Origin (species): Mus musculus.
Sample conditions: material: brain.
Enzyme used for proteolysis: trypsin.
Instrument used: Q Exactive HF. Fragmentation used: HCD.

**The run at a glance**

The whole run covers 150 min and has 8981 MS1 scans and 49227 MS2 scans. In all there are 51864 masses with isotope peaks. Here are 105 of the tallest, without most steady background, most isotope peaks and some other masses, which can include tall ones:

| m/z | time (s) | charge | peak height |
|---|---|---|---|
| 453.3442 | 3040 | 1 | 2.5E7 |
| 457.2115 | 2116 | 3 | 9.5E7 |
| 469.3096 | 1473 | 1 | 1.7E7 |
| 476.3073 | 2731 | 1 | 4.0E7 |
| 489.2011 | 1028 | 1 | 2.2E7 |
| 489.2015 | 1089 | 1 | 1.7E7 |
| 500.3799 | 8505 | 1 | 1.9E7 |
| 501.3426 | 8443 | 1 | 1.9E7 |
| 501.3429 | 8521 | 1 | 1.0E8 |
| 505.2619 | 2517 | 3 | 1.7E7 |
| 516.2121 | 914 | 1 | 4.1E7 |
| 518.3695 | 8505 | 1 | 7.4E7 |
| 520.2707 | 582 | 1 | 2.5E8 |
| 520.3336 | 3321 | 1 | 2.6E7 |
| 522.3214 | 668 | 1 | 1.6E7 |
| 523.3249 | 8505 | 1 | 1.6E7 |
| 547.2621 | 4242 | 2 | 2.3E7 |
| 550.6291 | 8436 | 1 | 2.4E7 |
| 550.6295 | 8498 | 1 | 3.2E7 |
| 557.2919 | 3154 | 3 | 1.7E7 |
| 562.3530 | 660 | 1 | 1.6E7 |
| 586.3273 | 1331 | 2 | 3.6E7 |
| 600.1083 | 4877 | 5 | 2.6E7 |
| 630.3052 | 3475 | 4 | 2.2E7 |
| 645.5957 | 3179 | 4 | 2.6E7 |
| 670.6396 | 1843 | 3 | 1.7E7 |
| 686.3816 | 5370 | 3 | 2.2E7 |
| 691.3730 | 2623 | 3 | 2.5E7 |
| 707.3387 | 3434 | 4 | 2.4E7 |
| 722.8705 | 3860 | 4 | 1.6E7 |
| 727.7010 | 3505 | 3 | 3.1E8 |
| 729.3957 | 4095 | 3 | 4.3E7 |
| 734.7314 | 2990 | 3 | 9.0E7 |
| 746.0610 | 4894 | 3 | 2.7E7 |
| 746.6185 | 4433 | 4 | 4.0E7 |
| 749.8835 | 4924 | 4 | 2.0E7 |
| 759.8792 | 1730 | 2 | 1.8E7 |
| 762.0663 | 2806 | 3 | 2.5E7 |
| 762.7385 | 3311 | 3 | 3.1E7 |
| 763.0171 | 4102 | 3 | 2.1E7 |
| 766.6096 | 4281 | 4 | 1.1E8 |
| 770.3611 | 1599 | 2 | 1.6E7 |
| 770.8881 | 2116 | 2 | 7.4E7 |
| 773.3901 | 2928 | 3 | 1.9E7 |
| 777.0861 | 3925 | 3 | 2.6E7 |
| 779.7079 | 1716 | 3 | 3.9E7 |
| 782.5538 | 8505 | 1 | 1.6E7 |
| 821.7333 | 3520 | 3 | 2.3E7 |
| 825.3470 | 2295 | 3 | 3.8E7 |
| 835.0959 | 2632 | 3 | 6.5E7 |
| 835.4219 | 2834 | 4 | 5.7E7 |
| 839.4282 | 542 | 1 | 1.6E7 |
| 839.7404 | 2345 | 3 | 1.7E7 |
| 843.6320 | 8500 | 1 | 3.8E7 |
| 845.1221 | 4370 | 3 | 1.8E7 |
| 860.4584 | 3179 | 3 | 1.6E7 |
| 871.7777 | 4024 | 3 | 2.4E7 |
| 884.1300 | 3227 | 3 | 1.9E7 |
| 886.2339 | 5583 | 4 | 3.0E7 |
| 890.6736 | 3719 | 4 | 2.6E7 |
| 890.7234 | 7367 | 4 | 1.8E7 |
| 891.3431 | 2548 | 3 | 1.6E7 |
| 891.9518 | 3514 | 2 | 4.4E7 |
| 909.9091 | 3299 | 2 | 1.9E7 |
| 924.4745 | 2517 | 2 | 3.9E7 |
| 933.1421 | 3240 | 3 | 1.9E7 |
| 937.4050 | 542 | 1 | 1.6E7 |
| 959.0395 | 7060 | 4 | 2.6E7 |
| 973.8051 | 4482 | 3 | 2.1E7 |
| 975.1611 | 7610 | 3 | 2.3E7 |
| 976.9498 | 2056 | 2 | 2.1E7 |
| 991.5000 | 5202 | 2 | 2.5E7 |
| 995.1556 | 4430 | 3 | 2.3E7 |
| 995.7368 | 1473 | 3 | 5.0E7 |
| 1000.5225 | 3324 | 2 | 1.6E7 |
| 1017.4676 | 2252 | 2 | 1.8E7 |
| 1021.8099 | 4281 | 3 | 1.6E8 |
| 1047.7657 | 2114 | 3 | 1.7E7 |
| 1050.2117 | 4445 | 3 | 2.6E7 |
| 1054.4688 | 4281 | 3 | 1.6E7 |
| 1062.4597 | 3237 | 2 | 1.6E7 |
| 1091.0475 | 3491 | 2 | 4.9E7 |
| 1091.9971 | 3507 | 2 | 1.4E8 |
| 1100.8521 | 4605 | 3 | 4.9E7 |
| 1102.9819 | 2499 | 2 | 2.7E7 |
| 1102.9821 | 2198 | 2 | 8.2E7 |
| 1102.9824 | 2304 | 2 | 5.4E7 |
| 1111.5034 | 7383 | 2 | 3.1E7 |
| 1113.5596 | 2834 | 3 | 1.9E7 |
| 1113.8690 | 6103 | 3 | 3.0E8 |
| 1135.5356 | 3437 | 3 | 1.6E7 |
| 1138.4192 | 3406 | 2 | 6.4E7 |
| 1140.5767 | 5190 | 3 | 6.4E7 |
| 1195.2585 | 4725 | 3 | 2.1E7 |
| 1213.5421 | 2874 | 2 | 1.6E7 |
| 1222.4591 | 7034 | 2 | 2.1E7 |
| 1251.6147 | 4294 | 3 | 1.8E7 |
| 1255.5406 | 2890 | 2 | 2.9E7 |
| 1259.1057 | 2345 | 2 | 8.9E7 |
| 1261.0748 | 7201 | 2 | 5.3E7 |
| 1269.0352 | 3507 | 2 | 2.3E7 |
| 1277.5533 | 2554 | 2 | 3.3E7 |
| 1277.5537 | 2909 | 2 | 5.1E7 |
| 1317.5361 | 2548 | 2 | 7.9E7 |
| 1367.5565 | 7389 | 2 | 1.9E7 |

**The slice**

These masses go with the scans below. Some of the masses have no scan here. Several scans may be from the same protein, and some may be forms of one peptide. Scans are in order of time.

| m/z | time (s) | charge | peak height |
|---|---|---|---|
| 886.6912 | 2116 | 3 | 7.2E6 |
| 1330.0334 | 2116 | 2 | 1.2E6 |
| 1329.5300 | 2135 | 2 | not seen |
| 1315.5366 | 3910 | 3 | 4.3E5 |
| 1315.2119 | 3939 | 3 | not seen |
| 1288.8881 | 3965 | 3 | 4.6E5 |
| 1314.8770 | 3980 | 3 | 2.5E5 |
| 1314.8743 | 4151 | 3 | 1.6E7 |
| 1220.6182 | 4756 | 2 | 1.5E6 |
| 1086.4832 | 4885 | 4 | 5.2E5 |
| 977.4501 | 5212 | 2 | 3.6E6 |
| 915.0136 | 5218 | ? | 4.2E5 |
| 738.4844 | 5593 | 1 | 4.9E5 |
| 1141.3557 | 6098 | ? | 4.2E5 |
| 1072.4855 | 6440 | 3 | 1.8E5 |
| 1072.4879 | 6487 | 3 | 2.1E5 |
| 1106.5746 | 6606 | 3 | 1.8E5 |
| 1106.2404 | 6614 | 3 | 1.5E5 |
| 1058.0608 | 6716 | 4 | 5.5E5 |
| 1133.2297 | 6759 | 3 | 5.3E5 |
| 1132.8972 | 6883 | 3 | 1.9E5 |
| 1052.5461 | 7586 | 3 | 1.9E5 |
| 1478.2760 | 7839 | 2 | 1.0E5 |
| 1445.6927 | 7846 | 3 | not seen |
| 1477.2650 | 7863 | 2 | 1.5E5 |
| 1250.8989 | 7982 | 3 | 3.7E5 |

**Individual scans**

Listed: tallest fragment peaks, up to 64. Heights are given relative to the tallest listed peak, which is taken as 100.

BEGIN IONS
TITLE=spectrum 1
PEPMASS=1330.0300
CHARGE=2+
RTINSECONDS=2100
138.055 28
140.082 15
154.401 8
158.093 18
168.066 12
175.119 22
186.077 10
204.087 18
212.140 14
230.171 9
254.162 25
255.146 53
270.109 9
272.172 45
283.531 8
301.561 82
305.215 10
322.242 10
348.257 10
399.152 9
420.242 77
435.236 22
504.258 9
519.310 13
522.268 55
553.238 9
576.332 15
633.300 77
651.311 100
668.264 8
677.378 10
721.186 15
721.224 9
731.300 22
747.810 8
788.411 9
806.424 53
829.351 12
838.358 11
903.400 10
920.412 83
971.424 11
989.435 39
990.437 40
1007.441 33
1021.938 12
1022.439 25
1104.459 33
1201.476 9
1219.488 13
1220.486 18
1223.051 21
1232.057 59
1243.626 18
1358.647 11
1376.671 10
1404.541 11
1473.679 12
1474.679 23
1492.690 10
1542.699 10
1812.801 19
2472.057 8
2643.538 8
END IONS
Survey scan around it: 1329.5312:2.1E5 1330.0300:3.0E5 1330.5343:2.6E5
Candidate: [TMTpro]-DVGTEPRS[Phospho]DDDS[Phospho]PGDESYPR picked at isotope +1 (99%)
Protein: Lysosomal-trafficking regulator (Lyst, P97412)
Peak labels: 175.12 y1; 272.17 y2; 435.24 y3; 522.27 y4; 651.31 y5; 920.41 y8; 420.24 b1; 519.31 b2; 576.33 b3; 677.38 b4; 806.42 b5; 158.09 y1-NH3; 254.16 y2-H2O; 255.15 y2-NH3; 504.26 y4-H2O; 633.30 y5-H2O; 989.44 y9-H3PO4; 1104.46 y10-H3PO4; 1219.49 y11-H3PO4; 788.41 b5-H2O; 1243.63 b9-H3PO4; 1358.65 b10-H3PO4; 1473.68 b11-H3PO4; 270.11 internal-PGD; 399.15 internal-PGDE; 305.22 cleaved tag; 990.44 y9-H3PO4+i; 1220.49 y11-H3PO4+i; 1474.68 b11-H3PO4+i

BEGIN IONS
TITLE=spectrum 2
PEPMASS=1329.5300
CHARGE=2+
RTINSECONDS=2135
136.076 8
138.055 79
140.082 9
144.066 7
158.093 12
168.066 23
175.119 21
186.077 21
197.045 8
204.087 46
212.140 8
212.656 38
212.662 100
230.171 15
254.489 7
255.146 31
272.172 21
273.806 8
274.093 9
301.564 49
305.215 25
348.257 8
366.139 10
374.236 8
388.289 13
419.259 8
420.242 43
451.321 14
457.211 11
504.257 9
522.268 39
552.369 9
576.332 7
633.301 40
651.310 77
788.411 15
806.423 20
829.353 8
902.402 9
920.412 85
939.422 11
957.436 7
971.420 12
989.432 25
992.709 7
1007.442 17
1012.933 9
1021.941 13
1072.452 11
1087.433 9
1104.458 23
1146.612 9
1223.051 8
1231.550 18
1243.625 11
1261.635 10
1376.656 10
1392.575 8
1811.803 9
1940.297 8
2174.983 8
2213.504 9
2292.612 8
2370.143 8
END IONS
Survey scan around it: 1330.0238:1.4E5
Candidate: [TMTpro]-DVGTEPRS[Phospho]DDDS[Phospho]PGDESYPR (98%)
Protein: Lysosomal-trafficking regulator (Lyst, P97412)
Peak labels: 175.12 y1; 272.17 y2; 522.27 y4; 651.31 y5; 920.41 y8; 420.24 b1; 576.33 b3; 806.42 b5; 158.09 y1-NH3; 255.15 y2-NH3; 504.26 y4-H2O; 633.30 y5-H2O; 902.40 y8-H2O; 989.43 y9-H3PO4; 1104.46 y10-H3PO4; 788.41 b5-H2O; 1243.63 b9-H3PO4; 136.08 imm. Y; 305.22 cleaved tag

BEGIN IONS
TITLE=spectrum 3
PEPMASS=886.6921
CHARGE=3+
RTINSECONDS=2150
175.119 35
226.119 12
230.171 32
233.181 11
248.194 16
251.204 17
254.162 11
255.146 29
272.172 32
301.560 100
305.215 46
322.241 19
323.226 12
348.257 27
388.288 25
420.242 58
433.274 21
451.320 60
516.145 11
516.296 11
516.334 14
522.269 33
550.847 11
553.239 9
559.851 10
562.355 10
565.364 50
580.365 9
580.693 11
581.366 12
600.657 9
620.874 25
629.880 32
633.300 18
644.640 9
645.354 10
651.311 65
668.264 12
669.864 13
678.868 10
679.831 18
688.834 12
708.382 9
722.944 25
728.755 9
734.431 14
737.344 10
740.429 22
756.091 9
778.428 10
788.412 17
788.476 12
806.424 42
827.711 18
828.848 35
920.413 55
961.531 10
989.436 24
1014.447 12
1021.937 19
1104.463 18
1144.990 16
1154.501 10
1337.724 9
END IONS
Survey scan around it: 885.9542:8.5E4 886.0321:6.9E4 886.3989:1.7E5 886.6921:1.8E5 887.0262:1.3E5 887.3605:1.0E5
Same neutral mass as scan 2, in a different charge state and at about the same time. Recurring here: that scan's b1, b5, y1, y2, y4, y5 and y8.
Candidate: [TMTpro]-DVGTEPRS[Phospho]DDDS[Phospho]PGDESYPR (85%); or anything else (15%)
Protein: Lysosomal-trafficking regulator (Lyst, P97412)
Peak labels: 175.12 y1; 272.17 y2; 522.27 y4; 651.31 y5; 920.41 y8; 420.24 b1; 806.42 b5; 254.16 y2-H2O; 255.15 y2-NH3; 633.30 y5-H2O; 989.44 y9-H3PO4; 1104.46 y10-H3PO4; 788.41 b5-H2O; 679.83 b10-H3PO4²⁺; 737.34 b11-H3PO4²⁺; 778.43 a5; 305.22 cleaved tag

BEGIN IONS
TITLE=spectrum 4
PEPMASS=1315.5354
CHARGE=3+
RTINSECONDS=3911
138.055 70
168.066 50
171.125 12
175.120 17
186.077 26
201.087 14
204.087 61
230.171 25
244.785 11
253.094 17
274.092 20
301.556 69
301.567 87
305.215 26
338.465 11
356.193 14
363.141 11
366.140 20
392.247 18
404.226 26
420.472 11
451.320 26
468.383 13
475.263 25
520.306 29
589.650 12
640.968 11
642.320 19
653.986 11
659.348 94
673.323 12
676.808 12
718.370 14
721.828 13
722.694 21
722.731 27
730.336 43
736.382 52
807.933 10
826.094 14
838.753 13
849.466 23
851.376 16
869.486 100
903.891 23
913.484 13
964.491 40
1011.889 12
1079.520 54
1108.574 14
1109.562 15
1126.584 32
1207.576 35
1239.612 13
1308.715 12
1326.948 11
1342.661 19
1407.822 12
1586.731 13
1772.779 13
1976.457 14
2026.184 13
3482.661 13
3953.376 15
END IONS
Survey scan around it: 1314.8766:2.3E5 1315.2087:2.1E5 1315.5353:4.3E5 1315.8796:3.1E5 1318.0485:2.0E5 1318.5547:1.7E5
Candidate: [TMTpro]-SQSELDDQHDYDS[Phospho]VAS[Phospho]DEDTDQEPLPSAGATR picked at isotope +2 (80%); or anything else (20%)
Protein: ARF GTPase-activating protein GIT1 (Git1, Q68FF6), if the peptide is right
Peak labels: 175.12 y1; 404.23 y4; 475.26 y5; 659.35 y7; 869.49 y9; 1126.58 y11; 1342.66 y13; 1586.73 y15; 851.38 y16²⁺; 392.25 b1; 520.31 b2; 736.38 b4; 849.47 b5; 964.49 b6; 1079.52 b7; 1207.58 b8; 730.34 b10²⁺; 642.32 y7-NH3; 1108.57 y11-H2O; 1109.56 y11-NH3; 718.37 b4-H2O; 721.83 b10-NH3²⁺; 903.89 b13-H3PO4²⁺; 253.09 internal-HD; 305.22 cleaved tag

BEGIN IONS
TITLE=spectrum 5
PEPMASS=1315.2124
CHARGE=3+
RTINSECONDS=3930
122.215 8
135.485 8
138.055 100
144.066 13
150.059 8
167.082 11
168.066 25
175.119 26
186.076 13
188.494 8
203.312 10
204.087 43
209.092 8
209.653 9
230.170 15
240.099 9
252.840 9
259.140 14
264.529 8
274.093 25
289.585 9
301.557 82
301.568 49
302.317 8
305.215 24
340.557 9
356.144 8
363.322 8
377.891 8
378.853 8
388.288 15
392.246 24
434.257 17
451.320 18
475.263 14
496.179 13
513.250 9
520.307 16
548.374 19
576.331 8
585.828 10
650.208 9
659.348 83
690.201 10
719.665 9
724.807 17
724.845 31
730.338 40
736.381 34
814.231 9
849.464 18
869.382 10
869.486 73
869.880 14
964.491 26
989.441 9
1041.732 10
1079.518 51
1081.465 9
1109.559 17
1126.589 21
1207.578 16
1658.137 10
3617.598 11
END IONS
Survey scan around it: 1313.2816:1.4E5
Candidate: [TMTpro]-SQSELDDQHDYDS[Phospho]VASDEDT[Phospho]DQEPLPSAGATR picked at isotope +1 (35%); or [TMTpro]-SQSELDDQHDYDSVAS[Phospho]DEDT[Phospho]DQEPLPSAGATR picked at isotope +1 (30%); or [TMTpro]-SQSELDDQHDYDS[Phospho]VAS[Phospho]DEDTDQEPLPSAGATR picked at isotope +1 (20%); or anything else (15%)
The fragments leave the site open.
Protein: ARF GTPase-activating protein GIT1 (Git1, Q68FF6)
Peak labels under the best match: 175.12 y1; 475.26 y5; 659.35 y7; 869.49 y9; 1126.59 y11; 392.25 b1; 520.31 b2; 736.38 b4; 849.46 b5; 964.49 b6; 1079.52 b7; 1207.58 b8; 730.34 b10²⁺; 869.38 b12²⁺; 259.14 y2-NH3; 1109.56 y11-NH3; 496.18 internal-DDQH; 305.22 cleaved tag; 869.88 b12²⁺+i

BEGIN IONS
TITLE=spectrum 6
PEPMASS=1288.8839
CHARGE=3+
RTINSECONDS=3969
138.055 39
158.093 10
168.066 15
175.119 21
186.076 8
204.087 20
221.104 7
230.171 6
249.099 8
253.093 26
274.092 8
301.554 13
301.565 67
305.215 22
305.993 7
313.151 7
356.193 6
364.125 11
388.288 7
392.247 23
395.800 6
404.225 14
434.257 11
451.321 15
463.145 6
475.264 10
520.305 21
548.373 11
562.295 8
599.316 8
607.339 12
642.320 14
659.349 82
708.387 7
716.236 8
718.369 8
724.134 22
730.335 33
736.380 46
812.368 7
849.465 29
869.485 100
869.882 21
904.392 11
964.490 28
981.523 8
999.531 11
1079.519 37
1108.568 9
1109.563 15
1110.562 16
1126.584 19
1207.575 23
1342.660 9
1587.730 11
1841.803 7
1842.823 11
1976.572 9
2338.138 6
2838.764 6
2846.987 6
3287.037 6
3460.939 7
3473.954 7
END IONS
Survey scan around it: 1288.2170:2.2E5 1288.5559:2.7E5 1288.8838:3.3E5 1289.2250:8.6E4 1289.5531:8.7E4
Candidate: [TMTpro]-SQSELDDQHDY[Phospho]DSVASDEDTDQEPLPSAGATR picked at isotope +2 (35%); or [TMTpro]-SQSELDDQHDYDSVAS[Phospho]DEDTDQEPLPSAGATR picked at isotope +2 (30%); or [TMTpro]-SQSELDDQHDYDS[Phospho]VASDEDTDQEPLPSAGATR picked at isotope +2 (30%)
The fragments leave the site open.
Protein: ARF GTPase-activating protein GIT1 (Git1, Q68FF6)
Peak labels under the best match: 175.12 y1; 404.23 y4; 475.26 y5; 562.30 y6; 659.35 y7; 869.49 y9; 1126.58 y11; 1342.66 y13; 392.25 b1; 520.31 b2; 607.34 b3; 736.38 b4; 849.47 b5; 964.49 b6; 1079.52 b7; 1207.58 b8; 730.34 b10²⁺; 158.09 y1-NH3; 642.32 y7-NH3; 1108.57 y11-H2O; 1109.56 y11-NH3; 1841.80 y18-H2O; 718.37 b4-H2O; 708.39 a4; 253.09 internal-HD; 313.15 internal-PSAG; 305.22 cleaved tag; 1110.56 y11-NH3+i

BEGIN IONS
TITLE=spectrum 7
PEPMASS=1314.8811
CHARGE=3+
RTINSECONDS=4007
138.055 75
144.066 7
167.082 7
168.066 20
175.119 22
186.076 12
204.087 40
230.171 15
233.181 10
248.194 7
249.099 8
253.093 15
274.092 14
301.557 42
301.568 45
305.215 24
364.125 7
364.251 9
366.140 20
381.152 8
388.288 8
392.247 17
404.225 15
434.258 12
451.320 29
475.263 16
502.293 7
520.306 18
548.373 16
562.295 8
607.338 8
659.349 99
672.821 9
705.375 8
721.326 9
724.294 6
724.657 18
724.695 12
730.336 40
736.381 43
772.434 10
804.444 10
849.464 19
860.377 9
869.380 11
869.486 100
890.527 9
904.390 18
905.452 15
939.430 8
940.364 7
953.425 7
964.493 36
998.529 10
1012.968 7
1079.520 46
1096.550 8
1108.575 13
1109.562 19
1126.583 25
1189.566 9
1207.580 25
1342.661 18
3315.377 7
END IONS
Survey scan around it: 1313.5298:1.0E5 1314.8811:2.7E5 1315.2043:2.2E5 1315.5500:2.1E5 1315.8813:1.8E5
Candidate: [TMTpro]-SQSELDDQHDYDS[Phospho]VAS[Phospho]DEDTDQEPLPSAGATR (95%)
Protein: ARF GTPase-activating protein GIT1 (Git1, Q68FF6)
Peak labels: 175.12 y1; 404.23 y4; 475.26 y5; 562.30 y6; 659.35 y7; 772.43 y8; 869.49 y9; 998.53 y10; 1126.58 y11; 1342.66 y13; 392.25 b1; 520.31 b2; 607.34 b3; 736.38 b4; 849.46 b5; 964.49 b6; 1079.52 b7; 1207.58 b8; 672.82 b9²⁺; 730.34 b10²⁺; 869.38 b12²⁺; 1108.58 y11-H2O; 1109.56 y11-NH3; 502.29 b2-H2O; 1189.57 b8-H2O; 721.33 b10-H2O²⁺; 860.38 b12-H2O²⁺; 953.43 b14-H3PO4²⁺; 364.25 a1; 253.09 internal-HD; 381.15 internal-DQH; 305.22 cleaved tag

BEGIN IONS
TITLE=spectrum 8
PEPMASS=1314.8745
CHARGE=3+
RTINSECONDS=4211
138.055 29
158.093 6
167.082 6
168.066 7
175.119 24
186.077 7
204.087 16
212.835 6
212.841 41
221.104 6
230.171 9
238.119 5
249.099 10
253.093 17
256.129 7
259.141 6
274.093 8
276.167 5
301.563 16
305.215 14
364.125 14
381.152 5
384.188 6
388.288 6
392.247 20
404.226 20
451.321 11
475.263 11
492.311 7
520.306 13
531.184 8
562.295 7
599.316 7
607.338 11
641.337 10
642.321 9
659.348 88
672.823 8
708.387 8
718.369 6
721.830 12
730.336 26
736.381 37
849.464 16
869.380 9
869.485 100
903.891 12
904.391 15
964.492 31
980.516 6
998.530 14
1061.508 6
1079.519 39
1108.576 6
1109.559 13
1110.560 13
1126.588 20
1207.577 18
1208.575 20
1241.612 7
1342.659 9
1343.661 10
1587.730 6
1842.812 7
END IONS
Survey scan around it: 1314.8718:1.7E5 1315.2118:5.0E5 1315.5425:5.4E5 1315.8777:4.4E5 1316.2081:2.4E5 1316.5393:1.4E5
The same precursor as scan 7, but 3 min later. Shared peaks include that scan's y4, y5, y6, y7, y9, y10, y11 and y13.
Candidate: [TMTpro]-SQSELDDQHDYDS[Phospho]VAS[Phospho]DEDTDQEPLPSAGATR (95%)
Protein: ARF GTPase-activating protein GIT1 (Git1, Q68FF6)
Peak labels: 175.12 y1; 276.17 y2; 404.23 y4; 475.26 y5; 562.30 y6; 659.35 y7; 869.49 y9; 998.53 y10; 1126.59 y11; 1241.61 y12; 1342.66 y13; 392.25 b1; 520.31 b2; 607.34 b3; 736.38 b4; 849.46 b5; 964.49 b6; 1079.52 b7; 1207.58 b8; 672.82 b9²⁺; 730.34 b10²⁺; 869.38 b12²⁺; 158.09 y1-NH3; 259.14 y2-NH3; 641.34 y7-H2O; 642.32 y7-NH3; 980.52 y10-H2O; 1108.58 y11-H2O; 1109.56 y11-NH3; 718.37 b4-H2O; 1061.51 b7-H2O; 903.89 b13-H3PO4²⁺; 492.31 a2; 708.39 a4; 238.12 internal-PSA-H2O; 253.09 internal-HD; 256.13 internal-PSA; 381.15 internal-DQH; 384.19 internal-PSAGA; 531.18 internal-HDYD; 305.22 cleaved tag; 904.39 b13-H3PO4²⁺+i; 1110.56 y11-NH3+i; 1208.58 b8+i; 1343.66 y13+i

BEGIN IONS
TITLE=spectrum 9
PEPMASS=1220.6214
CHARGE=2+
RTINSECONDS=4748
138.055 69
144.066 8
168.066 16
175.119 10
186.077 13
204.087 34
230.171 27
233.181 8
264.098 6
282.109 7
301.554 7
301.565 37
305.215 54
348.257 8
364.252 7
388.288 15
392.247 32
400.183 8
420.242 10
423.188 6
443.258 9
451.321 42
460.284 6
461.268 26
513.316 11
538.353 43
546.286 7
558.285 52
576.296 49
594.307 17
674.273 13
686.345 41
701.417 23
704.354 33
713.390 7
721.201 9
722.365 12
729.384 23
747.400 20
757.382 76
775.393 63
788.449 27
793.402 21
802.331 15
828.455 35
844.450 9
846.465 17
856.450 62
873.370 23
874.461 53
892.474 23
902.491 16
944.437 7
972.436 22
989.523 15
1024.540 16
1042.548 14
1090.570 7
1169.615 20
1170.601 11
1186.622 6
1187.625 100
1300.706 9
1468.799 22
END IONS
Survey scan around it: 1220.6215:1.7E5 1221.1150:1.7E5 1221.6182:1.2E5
Candidate: [TMTpro]-SS[Phospho]DQAVPAIPTSNSYSK[TMTpro] (98%)
Protein: Serine/threonine-protein kinase MARK2 (Mark2, Q05512)
Peak labels: 451.32 y1; 538.35 y2; 701.42 y3; 788.45 y4; 902.49 y5; 989.52 y6; 1090.57 y7; 1187.63 y8; 1300.71 y9; 1468.80 y11; 392.25 b1; 674.27 b3; 802.33 b4; 873.37 b5; 972.44 b6; 1169.62 y8-H2O; 1170.60 y8-NH3; 461.27 b2-H3PO4; 576.30 b3-H3PO4; 704.35 b4-H3PO4; 775.39 b5-H3PO4; 874.46 b6-H3PO4; 1042.55 b8-H3PO4; 364.25 a1; 944.44 a6; 400.18 internal-PTSN; 305.22 cleaved tag

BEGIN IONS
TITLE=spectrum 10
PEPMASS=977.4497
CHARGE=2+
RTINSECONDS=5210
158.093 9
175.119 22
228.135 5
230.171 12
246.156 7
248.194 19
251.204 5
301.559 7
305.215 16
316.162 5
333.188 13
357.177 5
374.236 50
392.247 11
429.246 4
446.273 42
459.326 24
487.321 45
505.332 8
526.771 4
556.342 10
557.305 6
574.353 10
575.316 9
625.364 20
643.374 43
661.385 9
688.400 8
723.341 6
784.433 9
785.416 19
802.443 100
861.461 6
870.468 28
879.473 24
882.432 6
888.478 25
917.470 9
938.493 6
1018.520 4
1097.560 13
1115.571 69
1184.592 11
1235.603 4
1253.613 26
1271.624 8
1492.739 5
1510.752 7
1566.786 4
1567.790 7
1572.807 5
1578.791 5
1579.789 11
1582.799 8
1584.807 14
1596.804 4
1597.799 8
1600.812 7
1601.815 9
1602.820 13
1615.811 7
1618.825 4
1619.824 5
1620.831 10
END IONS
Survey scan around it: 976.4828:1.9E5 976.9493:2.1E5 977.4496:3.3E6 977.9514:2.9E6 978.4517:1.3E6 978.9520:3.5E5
Candidate: [TMTpro]-SLS[Phospho]S[Phospho]PTDNLELSAR (50%); or [TMTpro]-S[Phospho]LSS[Phospho]PTDNLELSAR (45%)
The fragments leave the site open.
Protein: ARF GTPase-activating protein GIT1 (Git1, Q68FF6)
Peak labels under the best match: 175.12 y1; 246.16 y2; 333.19 y3; 446.27 y4; 575.32 y5; 688.40 y6; 802.44 y7; 917.47 y8; 1018.52 y9; 1115.57 y10; 392.25 b1; 505.33 b2; 158.09 y1-NH3; 316.16 y3-NH3; 429.25 y4-NH3; 557.31 y5-H2O; 784.43 y7-H2O; 785.42 y7-NH3; 1097.56 y10-H2O; 1184.59 y11-H3PO4; 487.32 b2-H2O; 574.35 b3-H3PO4; 228.14 internal-NL; 357.18 internal-NLE; 305.22 cleaved tag

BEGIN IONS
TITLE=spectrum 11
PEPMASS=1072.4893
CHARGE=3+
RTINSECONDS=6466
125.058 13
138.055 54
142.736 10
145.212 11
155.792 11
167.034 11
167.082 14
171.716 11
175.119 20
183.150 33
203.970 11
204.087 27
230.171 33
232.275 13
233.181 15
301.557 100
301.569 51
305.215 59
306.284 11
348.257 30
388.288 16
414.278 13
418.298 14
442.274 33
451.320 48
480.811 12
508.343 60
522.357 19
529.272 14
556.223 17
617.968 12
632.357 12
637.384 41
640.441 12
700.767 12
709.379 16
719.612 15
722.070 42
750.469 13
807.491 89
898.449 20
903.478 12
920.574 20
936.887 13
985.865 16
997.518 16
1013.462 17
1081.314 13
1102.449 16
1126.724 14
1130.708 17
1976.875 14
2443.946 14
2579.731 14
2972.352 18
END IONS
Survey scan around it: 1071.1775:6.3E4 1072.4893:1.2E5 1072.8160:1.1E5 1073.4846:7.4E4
Candidate: [TMTpro]-HGS[Phospho]GADSDYENT[Phospho]QSGDPLLGLEGK[TMTpro] (15%); or [TMTpro]-HGS[Phospho]GADSDYENTQS[Phospho]GDPLLGLEGK[TMTpro] (15%); or [TMTpro]-HGSGADS[Phospho]DYENT[Phospho]QSGDPLLGLEGK[TMTpro] (15%); or [TMTpro]-HGSGADS[Phospho]DYENTQS[Phospho]GDPLLGLEGK[TMTpro] (15%); or anything else (40%)
The fragments leave the site open.
Protein: ARF GTPase-activating protein GIT1 (Git1, Q68FF6), if the peptide is right
Peak labels under the best match: 451.32 y1; 508.34 y2; 637.38 y3; 750.47 y4; 807.49 y5; 920.57 y6; 1130.71 y8; 442.27 b1; 556.22 b8²⁺; 985.87 b15²⁺; 1013.46 b8-H3PO4; 414.28 a1; 305.22 cleaved tag

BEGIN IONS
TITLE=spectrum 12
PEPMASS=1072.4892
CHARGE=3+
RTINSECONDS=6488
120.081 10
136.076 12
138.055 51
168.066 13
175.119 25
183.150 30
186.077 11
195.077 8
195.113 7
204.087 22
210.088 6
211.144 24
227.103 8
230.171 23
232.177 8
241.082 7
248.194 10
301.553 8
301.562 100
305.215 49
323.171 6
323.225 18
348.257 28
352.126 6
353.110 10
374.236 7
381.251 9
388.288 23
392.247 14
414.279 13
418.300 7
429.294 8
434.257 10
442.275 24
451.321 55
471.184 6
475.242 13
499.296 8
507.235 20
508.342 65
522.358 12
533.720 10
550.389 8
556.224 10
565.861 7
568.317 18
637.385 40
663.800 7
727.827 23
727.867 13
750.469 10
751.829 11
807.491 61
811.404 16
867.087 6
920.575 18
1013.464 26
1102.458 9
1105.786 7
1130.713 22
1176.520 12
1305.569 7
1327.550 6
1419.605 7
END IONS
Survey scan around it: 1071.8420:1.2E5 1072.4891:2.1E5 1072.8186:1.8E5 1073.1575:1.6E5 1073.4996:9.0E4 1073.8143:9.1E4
Candidate: [TMTpro]-HGS[Phospho]GADSDYENTQS[Phospho]GDPLLGLEGK[TMTpro] (35%); or [TMTpro]-HGS[Phospho]GADSDYENT[Phospho]QSGDPLLGLEGK[TMTpro] (30%); or [TMTpro]-HGSGADS[Phospho]DYENTQS[Phospho]GDPLLGLEGK[TMTpro] (15%); or [TMTpro]-HGSGADS[Phospho]DYENT[Phospho]QSGDPLLGLEGK[TMTpro] (15%)
The fragments leave the site open.
Protein: ARF GTPase-activating protein GIT1 (Git1, Q68FF6)
Peak labels under the best match: 451.32 y1; 508.34 y2; 637.39 y3; 750.47 y4; 807.49 y5; 920.58 y6; 1130.71 y8; 565.86 y8²⁺; 442.28 b1; 499.30 b2; 556.22 b8²⁺; 568.32 b3-H3PO4; 811.40 b6-H3PO4; 1013.46 b8-H3PO4; 507.24 b8-H3PO4²⁺; 1176.52 b9-H3PO4; 1305.57 b10-H3PO4; 1419.61 b11-H3PO4; 414.28 a1; 381.25 internal-PLLG; 136.08 imm. Y; 305.22 cleaved tag

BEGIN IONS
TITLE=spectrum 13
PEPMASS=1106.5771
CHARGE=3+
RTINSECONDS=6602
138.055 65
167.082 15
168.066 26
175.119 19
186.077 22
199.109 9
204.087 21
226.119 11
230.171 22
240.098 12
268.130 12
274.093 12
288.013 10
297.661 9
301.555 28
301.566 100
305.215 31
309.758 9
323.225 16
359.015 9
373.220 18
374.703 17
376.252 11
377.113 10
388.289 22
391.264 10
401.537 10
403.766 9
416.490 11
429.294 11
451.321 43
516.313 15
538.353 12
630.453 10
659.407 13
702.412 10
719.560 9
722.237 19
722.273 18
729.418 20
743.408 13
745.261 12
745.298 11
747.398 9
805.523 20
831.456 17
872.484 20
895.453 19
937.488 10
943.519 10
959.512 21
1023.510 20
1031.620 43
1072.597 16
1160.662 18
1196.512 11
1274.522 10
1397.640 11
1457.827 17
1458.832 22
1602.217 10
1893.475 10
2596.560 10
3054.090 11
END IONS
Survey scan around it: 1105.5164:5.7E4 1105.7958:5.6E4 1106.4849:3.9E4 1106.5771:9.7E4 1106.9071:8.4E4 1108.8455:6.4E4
Candidate: [TMTpro]-NM[Oxidation]TVEQLLTGSPTS[Phospho]PTVEPEK[TMTpro]PTR picked at isotope +1 (55%); or [TMTpro]-NM[Oxidation]TVEQLLTGS[Phospho]PTSPTVEPEK[TMTpro]PTR picked at isotope +1 (20%); or [TMTpro]-NM[Oxidation]TVEQLLT[Phospho]GSPTSPTVEPEK[TMTpro]PTR picked at isotope +1 (10%); or anything else (15%)
The fragments leave the site open.
Protein: (E3-independent) E2 ubiquitin-conjugating enzyme UBE2O (Ube2o, Q6ZPJ3)
Peak labels under the best match: 175.12 y1; 373.22 y3; 805.52 y4; 1031.62 y6; 516.31 y6²⁺; 1160.66 y7; 1457.83 y10; 729.42 y10²⁺; 895.45 b5; 1023.51 b6; 702.41 b4-CH4SO; 831.46 b5-CH4SO; 959.51 b6-CH4SO; 1072.60 b7-CH4SO; 391.26 a1; 305.22 cleaved tag; 1458.83 y10+i

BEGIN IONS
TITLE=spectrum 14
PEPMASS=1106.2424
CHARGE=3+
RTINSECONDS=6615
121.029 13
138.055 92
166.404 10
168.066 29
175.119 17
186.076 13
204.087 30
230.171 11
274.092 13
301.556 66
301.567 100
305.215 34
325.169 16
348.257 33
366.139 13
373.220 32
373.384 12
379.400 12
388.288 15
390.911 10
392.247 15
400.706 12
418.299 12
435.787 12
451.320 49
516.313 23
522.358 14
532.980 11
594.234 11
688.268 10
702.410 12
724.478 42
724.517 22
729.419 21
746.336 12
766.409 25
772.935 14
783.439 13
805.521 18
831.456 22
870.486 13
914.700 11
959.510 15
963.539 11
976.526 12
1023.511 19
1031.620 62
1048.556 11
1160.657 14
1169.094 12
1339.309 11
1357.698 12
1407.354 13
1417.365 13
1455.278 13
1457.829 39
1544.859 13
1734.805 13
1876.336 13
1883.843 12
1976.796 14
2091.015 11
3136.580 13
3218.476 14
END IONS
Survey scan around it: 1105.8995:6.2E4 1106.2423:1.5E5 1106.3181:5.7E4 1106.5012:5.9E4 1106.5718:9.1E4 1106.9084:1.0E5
Candidate: [TMTpro]-NM[Oxidation]TVEQLLTGS[Phospho]PTSPTVEPEK[TMTpro]PTR (40%); or [TMTpro]-NM[Oxidation]TVEQLLTGSPT[Phospho]SPTVEPEK[TMTpro]PTR (30%); or [TMTpro]-NM[Oxidation]TVEQLLT[Phospho]GSPTSPTVEPEK[TMTpro]PTR (15%)
The fragments leave the site open.
Protein: (E3-independent) E2 ubiquitin-conjugating enzyme UBE2O (Ube2o, Q6ZPJ3)
Peak labels under the best match: 175.12 y1; 373.22 y3; 805.52 y4; 1031.62 y6; 516.31 y6²⁺; 1160.66 y7; 1457.83 y10; 729.42 y10²⁺; 1544.86 y11; 772.94 y11²⁺; 766.41 b4; 1023.51 b6; 702.41 b4-CH4SO; 831.46 b5-CH4SO; 959.51 b6-CH4SO; 305.22 cleaved tag

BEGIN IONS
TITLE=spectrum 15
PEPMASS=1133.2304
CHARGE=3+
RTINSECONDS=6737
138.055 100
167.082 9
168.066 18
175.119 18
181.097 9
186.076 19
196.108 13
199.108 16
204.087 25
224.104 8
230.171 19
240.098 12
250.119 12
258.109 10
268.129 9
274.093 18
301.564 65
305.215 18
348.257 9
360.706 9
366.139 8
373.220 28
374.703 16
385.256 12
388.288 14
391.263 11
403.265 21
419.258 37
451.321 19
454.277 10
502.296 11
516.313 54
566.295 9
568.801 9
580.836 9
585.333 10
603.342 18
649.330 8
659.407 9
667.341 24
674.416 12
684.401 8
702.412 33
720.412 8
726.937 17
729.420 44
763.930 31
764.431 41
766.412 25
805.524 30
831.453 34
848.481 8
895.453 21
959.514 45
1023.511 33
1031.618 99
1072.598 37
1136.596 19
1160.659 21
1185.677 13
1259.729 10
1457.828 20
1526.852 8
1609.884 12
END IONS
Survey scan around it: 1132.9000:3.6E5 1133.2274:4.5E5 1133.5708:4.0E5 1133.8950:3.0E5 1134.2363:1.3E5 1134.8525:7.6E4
Candidate: [TMTpro]-NM[Oxidation]TVEQLLTGS[Phospho]PTS[Phospho]PTVEPEK[TMTpro]PTR picked at isotope +1 (50%); or [TMTpro]-NM[Oxidation]TVEQLLTGSPT[Phospho]S[Phospho]PTVEPEK[TMTpro]PTR picked at isotope +1 (30%); or [TMTpro]-NM[Oxidation]TVEQLLT[Phospho]GSPTS[Phospho]PTVEPEK[TMTpro]PTR picked at isotope +1 (20%)
The fragments leave the site open.
Protein: (E3-independent) E2 ubiquitin-conjugating enzyme UBE2O (Ube2o, Q6ZPJ3)
Peak labels under the best match: 175.12 y1; 373.22 y3; 805.52 y4; 403.27 y4²⁺; 1031.62 y6; 516.31 y6²⁺; 1160.66 y7; 580.84 y7²⁺; 1259.73 y8; 1457.83 y10; 729.42 y10²⁺; 419.26 b1; 566.30 b2; 667.34 b3; 766.41 b4; 895.45 b5; 1023.51 b6; 1136.60 b7; 720.41 y10-H2O²⁺; 1526.85 y11-H3PO4; 763.93 y11-H3PO4²⁺; 502.30 b2-CH4SO; 603.34 b3-CH4SO; 649.33 b3-H2O; 702.41 b4-CH4SO; 831.45 b5-CH4SO; 959.51 b6-CH4SO; 1072.60 b7-CH4SO; 1185.68 b8-CH4SO; 391.26 a1; 181.10 internal-PT-H2O; 199.11 internal-PT; 240.10 internal-EQ-H2O; 258.11 internal-EQ; 659.41 internal-PEK[TMTpro]; 305.22 cleaved tag; 764.43 y11-H3PO4²⁺+i

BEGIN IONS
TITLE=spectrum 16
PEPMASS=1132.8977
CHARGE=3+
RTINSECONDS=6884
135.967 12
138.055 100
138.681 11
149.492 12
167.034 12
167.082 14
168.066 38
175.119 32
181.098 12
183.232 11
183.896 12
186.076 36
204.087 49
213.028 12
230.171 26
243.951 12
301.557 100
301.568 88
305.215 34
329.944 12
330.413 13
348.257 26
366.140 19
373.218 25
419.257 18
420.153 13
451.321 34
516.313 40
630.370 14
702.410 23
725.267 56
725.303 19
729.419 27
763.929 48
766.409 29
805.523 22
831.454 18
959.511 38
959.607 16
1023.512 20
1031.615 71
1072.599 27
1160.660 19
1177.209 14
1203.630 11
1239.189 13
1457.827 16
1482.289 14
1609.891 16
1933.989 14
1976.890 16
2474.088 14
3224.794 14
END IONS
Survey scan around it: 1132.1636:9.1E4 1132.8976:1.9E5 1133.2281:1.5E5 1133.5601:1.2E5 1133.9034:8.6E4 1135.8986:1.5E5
Candidate: [TMTpro]-NM[Oxidation]TVEQLLTGS[Phospho]PTS[Phospho]PTVEPEK[TMTpro]PTR (45%); or [TMTpro]-NM[Oxidation]TVEQLLTGSPT[Phospho]S[Phospho]PTVEPEK[TMTpro]PTR (20%); or [TMTpro]-NM[Oxidation]TVEQLLT[Phospho]GSPTS[Phospho]PTVEPEK[TMTpro]PTR (20%); or anything else (15%)
The fragments leave the site open.
Protein: (E3-independent) E2 ubiquitin-conjugating enzyme UBE2O (Ube2o, Q6ZPJ3)
Peak labels under the best match: 175.12 y1; 373.22 y3; 805.52 y4; 1031.62 y6; 516.31 y6²⁺; 1160.66 y7; 630.37 y8²⁺; 1457.83 y10; 729.42 y10²⁺; 419.26 b1; 766.41 b4; 1023.51 b6; 763.93 y11-H3PO4²⁺; 702.41 b4-CH4SO; 831.45 b5-CH4SO; 959.51 b6-CH4SO; 1072.60 b7-CH4SO; 305.22 cleaved tag

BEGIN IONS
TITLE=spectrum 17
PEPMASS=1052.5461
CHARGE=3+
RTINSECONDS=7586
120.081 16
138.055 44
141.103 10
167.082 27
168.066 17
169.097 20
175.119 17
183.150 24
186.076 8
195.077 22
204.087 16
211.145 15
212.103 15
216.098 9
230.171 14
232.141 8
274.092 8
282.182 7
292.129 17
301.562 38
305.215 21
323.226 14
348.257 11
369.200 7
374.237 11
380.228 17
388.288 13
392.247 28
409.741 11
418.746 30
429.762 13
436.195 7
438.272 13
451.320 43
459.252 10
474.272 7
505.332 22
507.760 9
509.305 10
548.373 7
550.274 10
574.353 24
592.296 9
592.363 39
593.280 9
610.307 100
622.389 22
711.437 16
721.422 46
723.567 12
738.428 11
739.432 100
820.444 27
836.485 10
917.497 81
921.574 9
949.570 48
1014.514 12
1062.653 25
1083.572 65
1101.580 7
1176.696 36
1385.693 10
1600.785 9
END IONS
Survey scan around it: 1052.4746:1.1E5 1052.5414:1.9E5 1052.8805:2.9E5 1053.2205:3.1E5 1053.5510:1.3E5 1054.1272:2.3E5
Candidate: [TMTpro]-SLSFPILNPALSQSSQPS[Phospho]PPLPGSHGR (85%); or [TMTpro]-SLSFPILNPALSQSS[Phospho]QPSPPLPGSHGR (5%)
The fragments leave the site open.
Protein: RING finger protein 214 (Rnf214, Q8BFU3)
Peak labels under the best match: 175.12 y1; 232.14 y2; 369.20 y3; 610.31 y6; 820.44 y8; 917.50 y9; 459.25 y9²⁺; 392.25 b1; 505.33 b2; 592.36 b3; 739.43 b4; 836.49 b5; 949.57 b6; 1062.65 b7; 1176.70 b8; 592.30 y6-H2O; 593.28 y6-NH3; 1083.57 y11-H3PO4; 1385.69 y14-H3PO4; 1600.79 y16-H3PO4; 574.35 b3-H2O; 721.42 b4-H2O; 711.44 a4; 921.57 a6; 141.10 internal-PA-CO; 169.10 internal-PA; 183.15 internal-PI-CO; 211.15 internal-PI; 212.10 internal-NP; 216.10 internal-SQ; 282.18 internal-PAL; 436.20 internal-PGSHG; 438.27 internal-PILN; 120.08 imm. F; 305.22 cleaved tag

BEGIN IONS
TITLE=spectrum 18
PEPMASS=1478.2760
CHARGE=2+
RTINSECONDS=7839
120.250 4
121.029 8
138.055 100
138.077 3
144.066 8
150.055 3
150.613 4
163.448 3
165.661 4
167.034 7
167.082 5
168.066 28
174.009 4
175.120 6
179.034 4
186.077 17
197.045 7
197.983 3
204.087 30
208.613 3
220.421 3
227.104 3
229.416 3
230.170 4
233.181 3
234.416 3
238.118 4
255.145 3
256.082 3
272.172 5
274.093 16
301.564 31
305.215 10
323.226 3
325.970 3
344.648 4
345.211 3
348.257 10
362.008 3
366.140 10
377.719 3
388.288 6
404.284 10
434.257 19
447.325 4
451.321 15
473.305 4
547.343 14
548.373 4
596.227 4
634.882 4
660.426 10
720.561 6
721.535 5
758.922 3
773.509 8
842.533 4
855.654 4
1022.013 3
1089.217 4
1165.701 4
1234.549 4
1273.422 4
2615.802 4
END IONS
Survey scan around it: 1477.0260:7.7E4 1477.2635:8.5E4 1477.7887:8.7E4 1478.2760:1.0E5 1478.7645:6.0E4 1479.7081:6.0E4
Candidate: [TMTpro]-ELILS[Phospho]SEPSPAVT[Phospho]PVTPTTLIAPR picked at isotope +2 (30%); or [TMTpro]-ELILSSEPS[Phospho]PAVT[Phospho]PVTPTTLIAPR picked at isotope +2 (15%); or [TMTpro]-ELILSS[Phospho]EPSPAVT[Phospho]PVTPTTLIAPR picked at isotope +2 (15%); or [TMTpro]-ELILS[Phospho]SEPS[Phospho]PAVTPVTPTTLIAPR picked at isotope +2 (10%); or anything else (30%)
The fragments leave the site open.
Protein: Sorting nexin-2 (Snx2, Q9CWK8), if the peptide is right
Peak labels under the best match: 175.12 y1; 272.17 y2; 1165.70 y11; 434.26 b1; 547.34 b2; 660.43 b3; 773.51 b4; 255.15 y2-NH3; 842.53 b5-H3PO4; 305.22 cleaved tag

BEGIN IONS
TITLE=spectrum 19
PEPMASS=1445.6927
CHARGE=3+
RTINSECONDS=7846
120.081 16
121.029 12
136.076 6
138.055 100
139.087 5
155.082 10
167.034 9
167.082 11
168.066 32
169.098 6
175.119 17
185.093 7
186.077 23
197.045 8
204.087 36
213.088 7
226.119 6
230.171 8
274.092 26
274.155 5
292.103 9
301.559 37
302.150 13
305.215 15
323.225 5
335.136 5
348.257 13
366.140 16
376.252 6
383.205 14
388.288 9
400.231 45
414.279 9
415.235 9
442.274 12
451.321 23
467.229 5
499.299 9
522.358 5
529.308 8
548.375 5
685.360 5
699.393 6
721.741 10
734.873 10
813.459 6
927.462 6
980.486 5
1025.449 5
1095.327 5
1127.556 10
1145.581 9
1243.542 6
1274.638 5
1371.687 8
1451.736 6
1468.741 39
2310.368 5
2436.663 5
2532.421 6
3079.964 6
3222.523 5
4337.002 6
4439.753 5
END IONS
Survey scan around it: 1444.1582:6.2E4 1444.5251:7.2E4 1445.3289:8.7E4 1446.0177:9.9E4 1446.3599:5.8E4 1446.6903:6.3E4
Candidate: [TMTpro]-HSSS[Phospho]GGQAFPSPGFLVIS[Phospho]PSAFTAAPPEGTSSSNIVPQR picked at isotope +1 (20%); or [TMTpro]-HSS[Phospho]SGGQAFPSPGFLVIS[Phospho]PSAFTAAPPEGTSSSNIVPQR picked at isotope +1 (15%); or [TMTpro]-HSSS[Phospho]GGQAFPS[Phospho]PGFLVISPSAFTAAPPEGTSSSNIVPQR picked at isotope +1 (15%); or [TMTpro]-HSS[Phospho]SGGQAFPS[Phospho]PGFLVISPSAFTAAPPEGTSSSNIVPQR picked at isotope +1 (15%); or anything else (35%)
The fragments leave the site open.
Protein: Lysosomal-trafficking regulator (Lyst, P97412), if the peptide is right
Peak labels under the best match: 175.12 y1; 400.23 y3; 499.30 y4; 813.46 y7; 1274.64 y12; 1371.69 y13; 1468.74 y14; 734.87 y14²⁺; 442.27 b1; 529.31 b2; 1243.54 b9; 383.21 y3-NH3; 685.36 b4-H3PO4; 927.46 b7-H3PO4; 414.28 a1; 302.15 internal-PGF; 415.24 internal-PGFL; 120.08 imm. F; 305.22 cleaved tag

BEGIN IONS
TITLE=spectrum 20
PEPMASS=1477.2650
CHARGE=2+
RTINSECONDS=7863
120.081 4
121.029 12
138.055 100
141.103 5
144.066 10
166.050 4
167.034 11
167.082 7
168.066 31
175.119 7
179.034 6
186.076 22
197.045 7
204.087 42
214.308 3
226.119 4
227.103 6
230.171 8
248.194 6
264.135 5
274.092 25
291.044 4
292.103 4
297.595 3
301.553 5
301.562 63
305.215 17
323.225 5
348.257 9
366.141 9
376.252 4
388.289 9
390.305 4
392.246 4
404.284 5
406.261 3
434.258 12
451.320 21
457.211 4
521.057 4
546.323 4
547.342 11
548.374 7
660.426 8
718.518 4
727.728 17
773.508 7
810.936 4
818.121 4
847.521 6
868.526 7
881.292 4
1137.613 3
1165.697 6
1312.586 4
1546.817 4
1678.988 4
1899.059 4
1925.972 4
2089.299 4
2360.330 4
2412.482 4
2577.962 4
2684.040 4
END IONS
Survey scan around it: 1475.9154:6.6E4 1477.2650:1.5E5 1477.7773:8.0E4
Candidate: [TMTpro]-ELILS[Phospho]SEPSPAVT[Phospho]PVTPTTLIAPR (30%); or [TMTpro]-ELILSS[Phospho]EPSPAVT[Phospho]PVTPTTLIAPR (20%); or [TMTpro]-ELILSSEPS[Phospho]PAVT[Phospho]PVTPTTLIAPR (15%); or [TMTpro]-ELILS[Phospho]SEPS[Phospho]PAVTPVTPTTLIAPR (10%); or anything else (25%)
The fragments leave the site open.
Protein: Sorting nexin-2 (Snx2, Q9CWK8), if the peptide is right
Peak labels under the best match: 175.12 y1; 868.53 y8; 1165.70 y11; 434.26 b1; 547.34 b2; 660.43 b3; 773.51 b4; 406.26 a1; 305.22 cleaved tag

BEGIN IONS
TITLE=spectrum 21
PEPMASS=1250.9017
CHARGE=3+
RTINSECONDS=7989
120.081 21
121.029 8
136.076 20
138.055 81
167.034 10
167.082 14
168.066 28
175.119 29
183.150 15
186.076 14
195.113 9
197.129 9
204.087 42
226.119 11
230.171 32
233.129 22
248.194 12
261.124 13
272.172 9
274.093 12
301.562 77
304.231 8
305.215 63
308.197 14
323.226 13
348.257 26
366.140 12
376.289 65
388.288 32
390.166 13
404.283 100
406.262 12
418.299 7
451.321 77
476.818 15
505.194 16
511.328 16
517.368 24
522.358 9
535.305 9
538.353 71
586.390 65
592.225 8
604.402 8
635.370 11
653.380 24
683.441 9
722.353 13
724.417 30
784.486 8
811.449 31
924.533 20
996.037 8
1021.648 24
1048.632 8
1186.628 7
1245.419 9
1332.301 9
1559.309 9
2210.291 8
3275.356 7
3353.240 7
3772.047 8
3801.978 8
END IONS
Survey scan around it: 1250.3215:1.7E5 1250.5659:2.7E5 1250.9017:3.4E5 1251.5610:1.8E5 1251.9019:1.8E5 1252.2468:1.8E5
Candidate: unknown

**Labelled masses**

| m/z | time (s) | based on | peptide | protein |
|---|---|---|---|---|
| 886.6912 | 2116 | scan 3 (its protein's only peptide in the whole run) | [TMTpro]-DVGTEPRS[Phospho]DDDS[Phospho]PGDESYPR | Lyst (rests on one peptide) |
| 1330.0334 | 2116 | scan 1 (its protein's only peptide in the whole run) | [TMTpro]-DVGTEPRS[Phospho]DDDS[Phospho]PGDESYPR picked at isotope +1 | Lyst (rests on one peptide) |
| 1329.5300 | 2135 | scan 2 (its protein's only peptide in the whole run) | [TMTpro]-DVGTEPRS[Phospho]DDDS[Phospho]PGDESYPR | Lyst (rests on one peptide) |
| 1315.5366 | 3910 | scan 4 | [TMTpro]-SQSELDDQHDYDS[Phospho]VAS[Phospho]DEDTDQEPLPSAGATR picked at isotope +2 (uncertain) | Git1, if the peptide is right |
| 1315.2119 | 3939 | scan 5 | [TMTpro]-SQSELDDQHDYDS[Phospho]VASDEDT[Phospho]DQEPLPSAGATR picked at isotope +1 (site uncertain) | Git1 |
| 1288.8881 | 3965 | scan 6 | [TMTpro]-SQSELDDQHDY[Phospho]DSVASDEDTDQEPLPSAGATR picked at isotope +2 (site uncertain) | Git1 |
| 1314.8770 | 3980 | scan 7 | [TMTpro]-SQSELDDQHDYDS[Phospho]VAS[Phospho]DEDTDQEPLPSAGATR | Git1 |
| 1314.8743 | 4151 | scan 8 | [TMTpro]-SQSELDDQHDYDS[Phospho]VAS[Phospho]DEDTDQEPLPSAGATR | Git1 |
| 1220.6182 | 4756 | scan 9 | [TMTpro]-SS[Phospho]DQAVPAIPTSNSYSK[TMTpro] | Mark2 |
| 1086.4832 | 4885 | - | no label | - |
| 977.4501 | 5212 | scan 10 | [TMTpro]-SLS[Phospho]S[Phospho]PTDNLELSAR (site uncertain) | Git1 |
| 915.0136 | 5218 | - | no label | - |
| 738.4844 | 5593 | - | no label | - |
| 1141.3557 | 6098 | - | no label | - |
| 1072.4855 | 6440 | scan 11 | [TMTpro]-HGS[Phospho]GADSDYENT[Phospho]QSGDPLLGLEGK[TMTpro] (only a guess) | Git1, if the peptide is right |
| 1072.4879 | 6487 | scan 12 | [TMTpro]-HGS[Phospho]GADSDYENTQS[Phospho]GDPLLGLEGK[TMTpro] (site uncertain) | Git1 |
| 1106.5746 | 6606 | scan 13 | [TMTpro]-NM[Oxidation]TVEQLLTGSPTS[Phospho]PTVEPEK[TMTpro]PTR picked at isotope +1 (site uncertain) | Ube2o |
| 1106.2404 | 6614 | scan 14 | [TMTpro]-NM[Oxidation]TVEQLLTGS[Phospho]PTSPTVEPEK[TMTpro]PTR (site uncertain) | Ube2o |
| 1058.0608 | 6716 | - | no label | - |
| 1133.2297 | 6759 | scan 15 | [TMTpro]-NM[Oxidation]TVEQLLTGS[Phospho]PTS[Phospho]PTVEPEK[TMTpro]PTR picked at isotope +1 (site uncertain) | Ube2o |
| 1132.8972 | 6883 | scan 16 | [TMTpro]-NM[Oxidation]TVEQLLTGS[Phospho]PTS[Phospho]PTVEPEK[TMTpro]PTR (site uncertain) | Ube2o |
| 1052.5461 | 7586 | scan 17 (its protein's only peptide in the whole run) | [TMTpro]-SLSFPILNPALSQSSQPS[Phospho]PPLPGSHGR (site uncertain) | Rnf214 (rests on one peptide) |
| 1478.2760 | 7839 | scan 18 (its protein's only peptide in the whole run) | [TMTpro]-ELILS[Phospho]SEPSPAVT[Phospho]PVTPTTLIAPR picked at isotope +2 (only a guess) | Snx2, if the peptide is right (rests on one peptide) |
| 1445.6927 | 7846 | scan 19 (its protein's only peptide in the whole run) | [TMTpro]-HSSS[Phospho]GGQAFPSPGFLVIS[Phospho]PSAFTAAPPEGTSSSNIVPQR picked at isotope +1 (only a guess) | Lyst, if the peptide is right (rests on one peptide) |
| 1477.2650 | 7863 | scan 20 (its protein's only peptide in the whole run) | [TMTpro]-ELILS[Phospho]SEPSPAVT[Phospho]PVTPTTLIAPR (only a guess) | Snx2, if the peptide is right (rests on one peptide) |
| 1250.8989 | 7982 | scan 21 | no label | - |

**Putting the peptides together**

- Scans 5, 6, 7, 8, 10 and 12: 3 peptides of ARF GTPase-activating protein GIT1 (Git1, Q68FF6). These scans cover residues 368-413 and 599-622 of its 770 residues. Scans 4 and 11 may belong here too.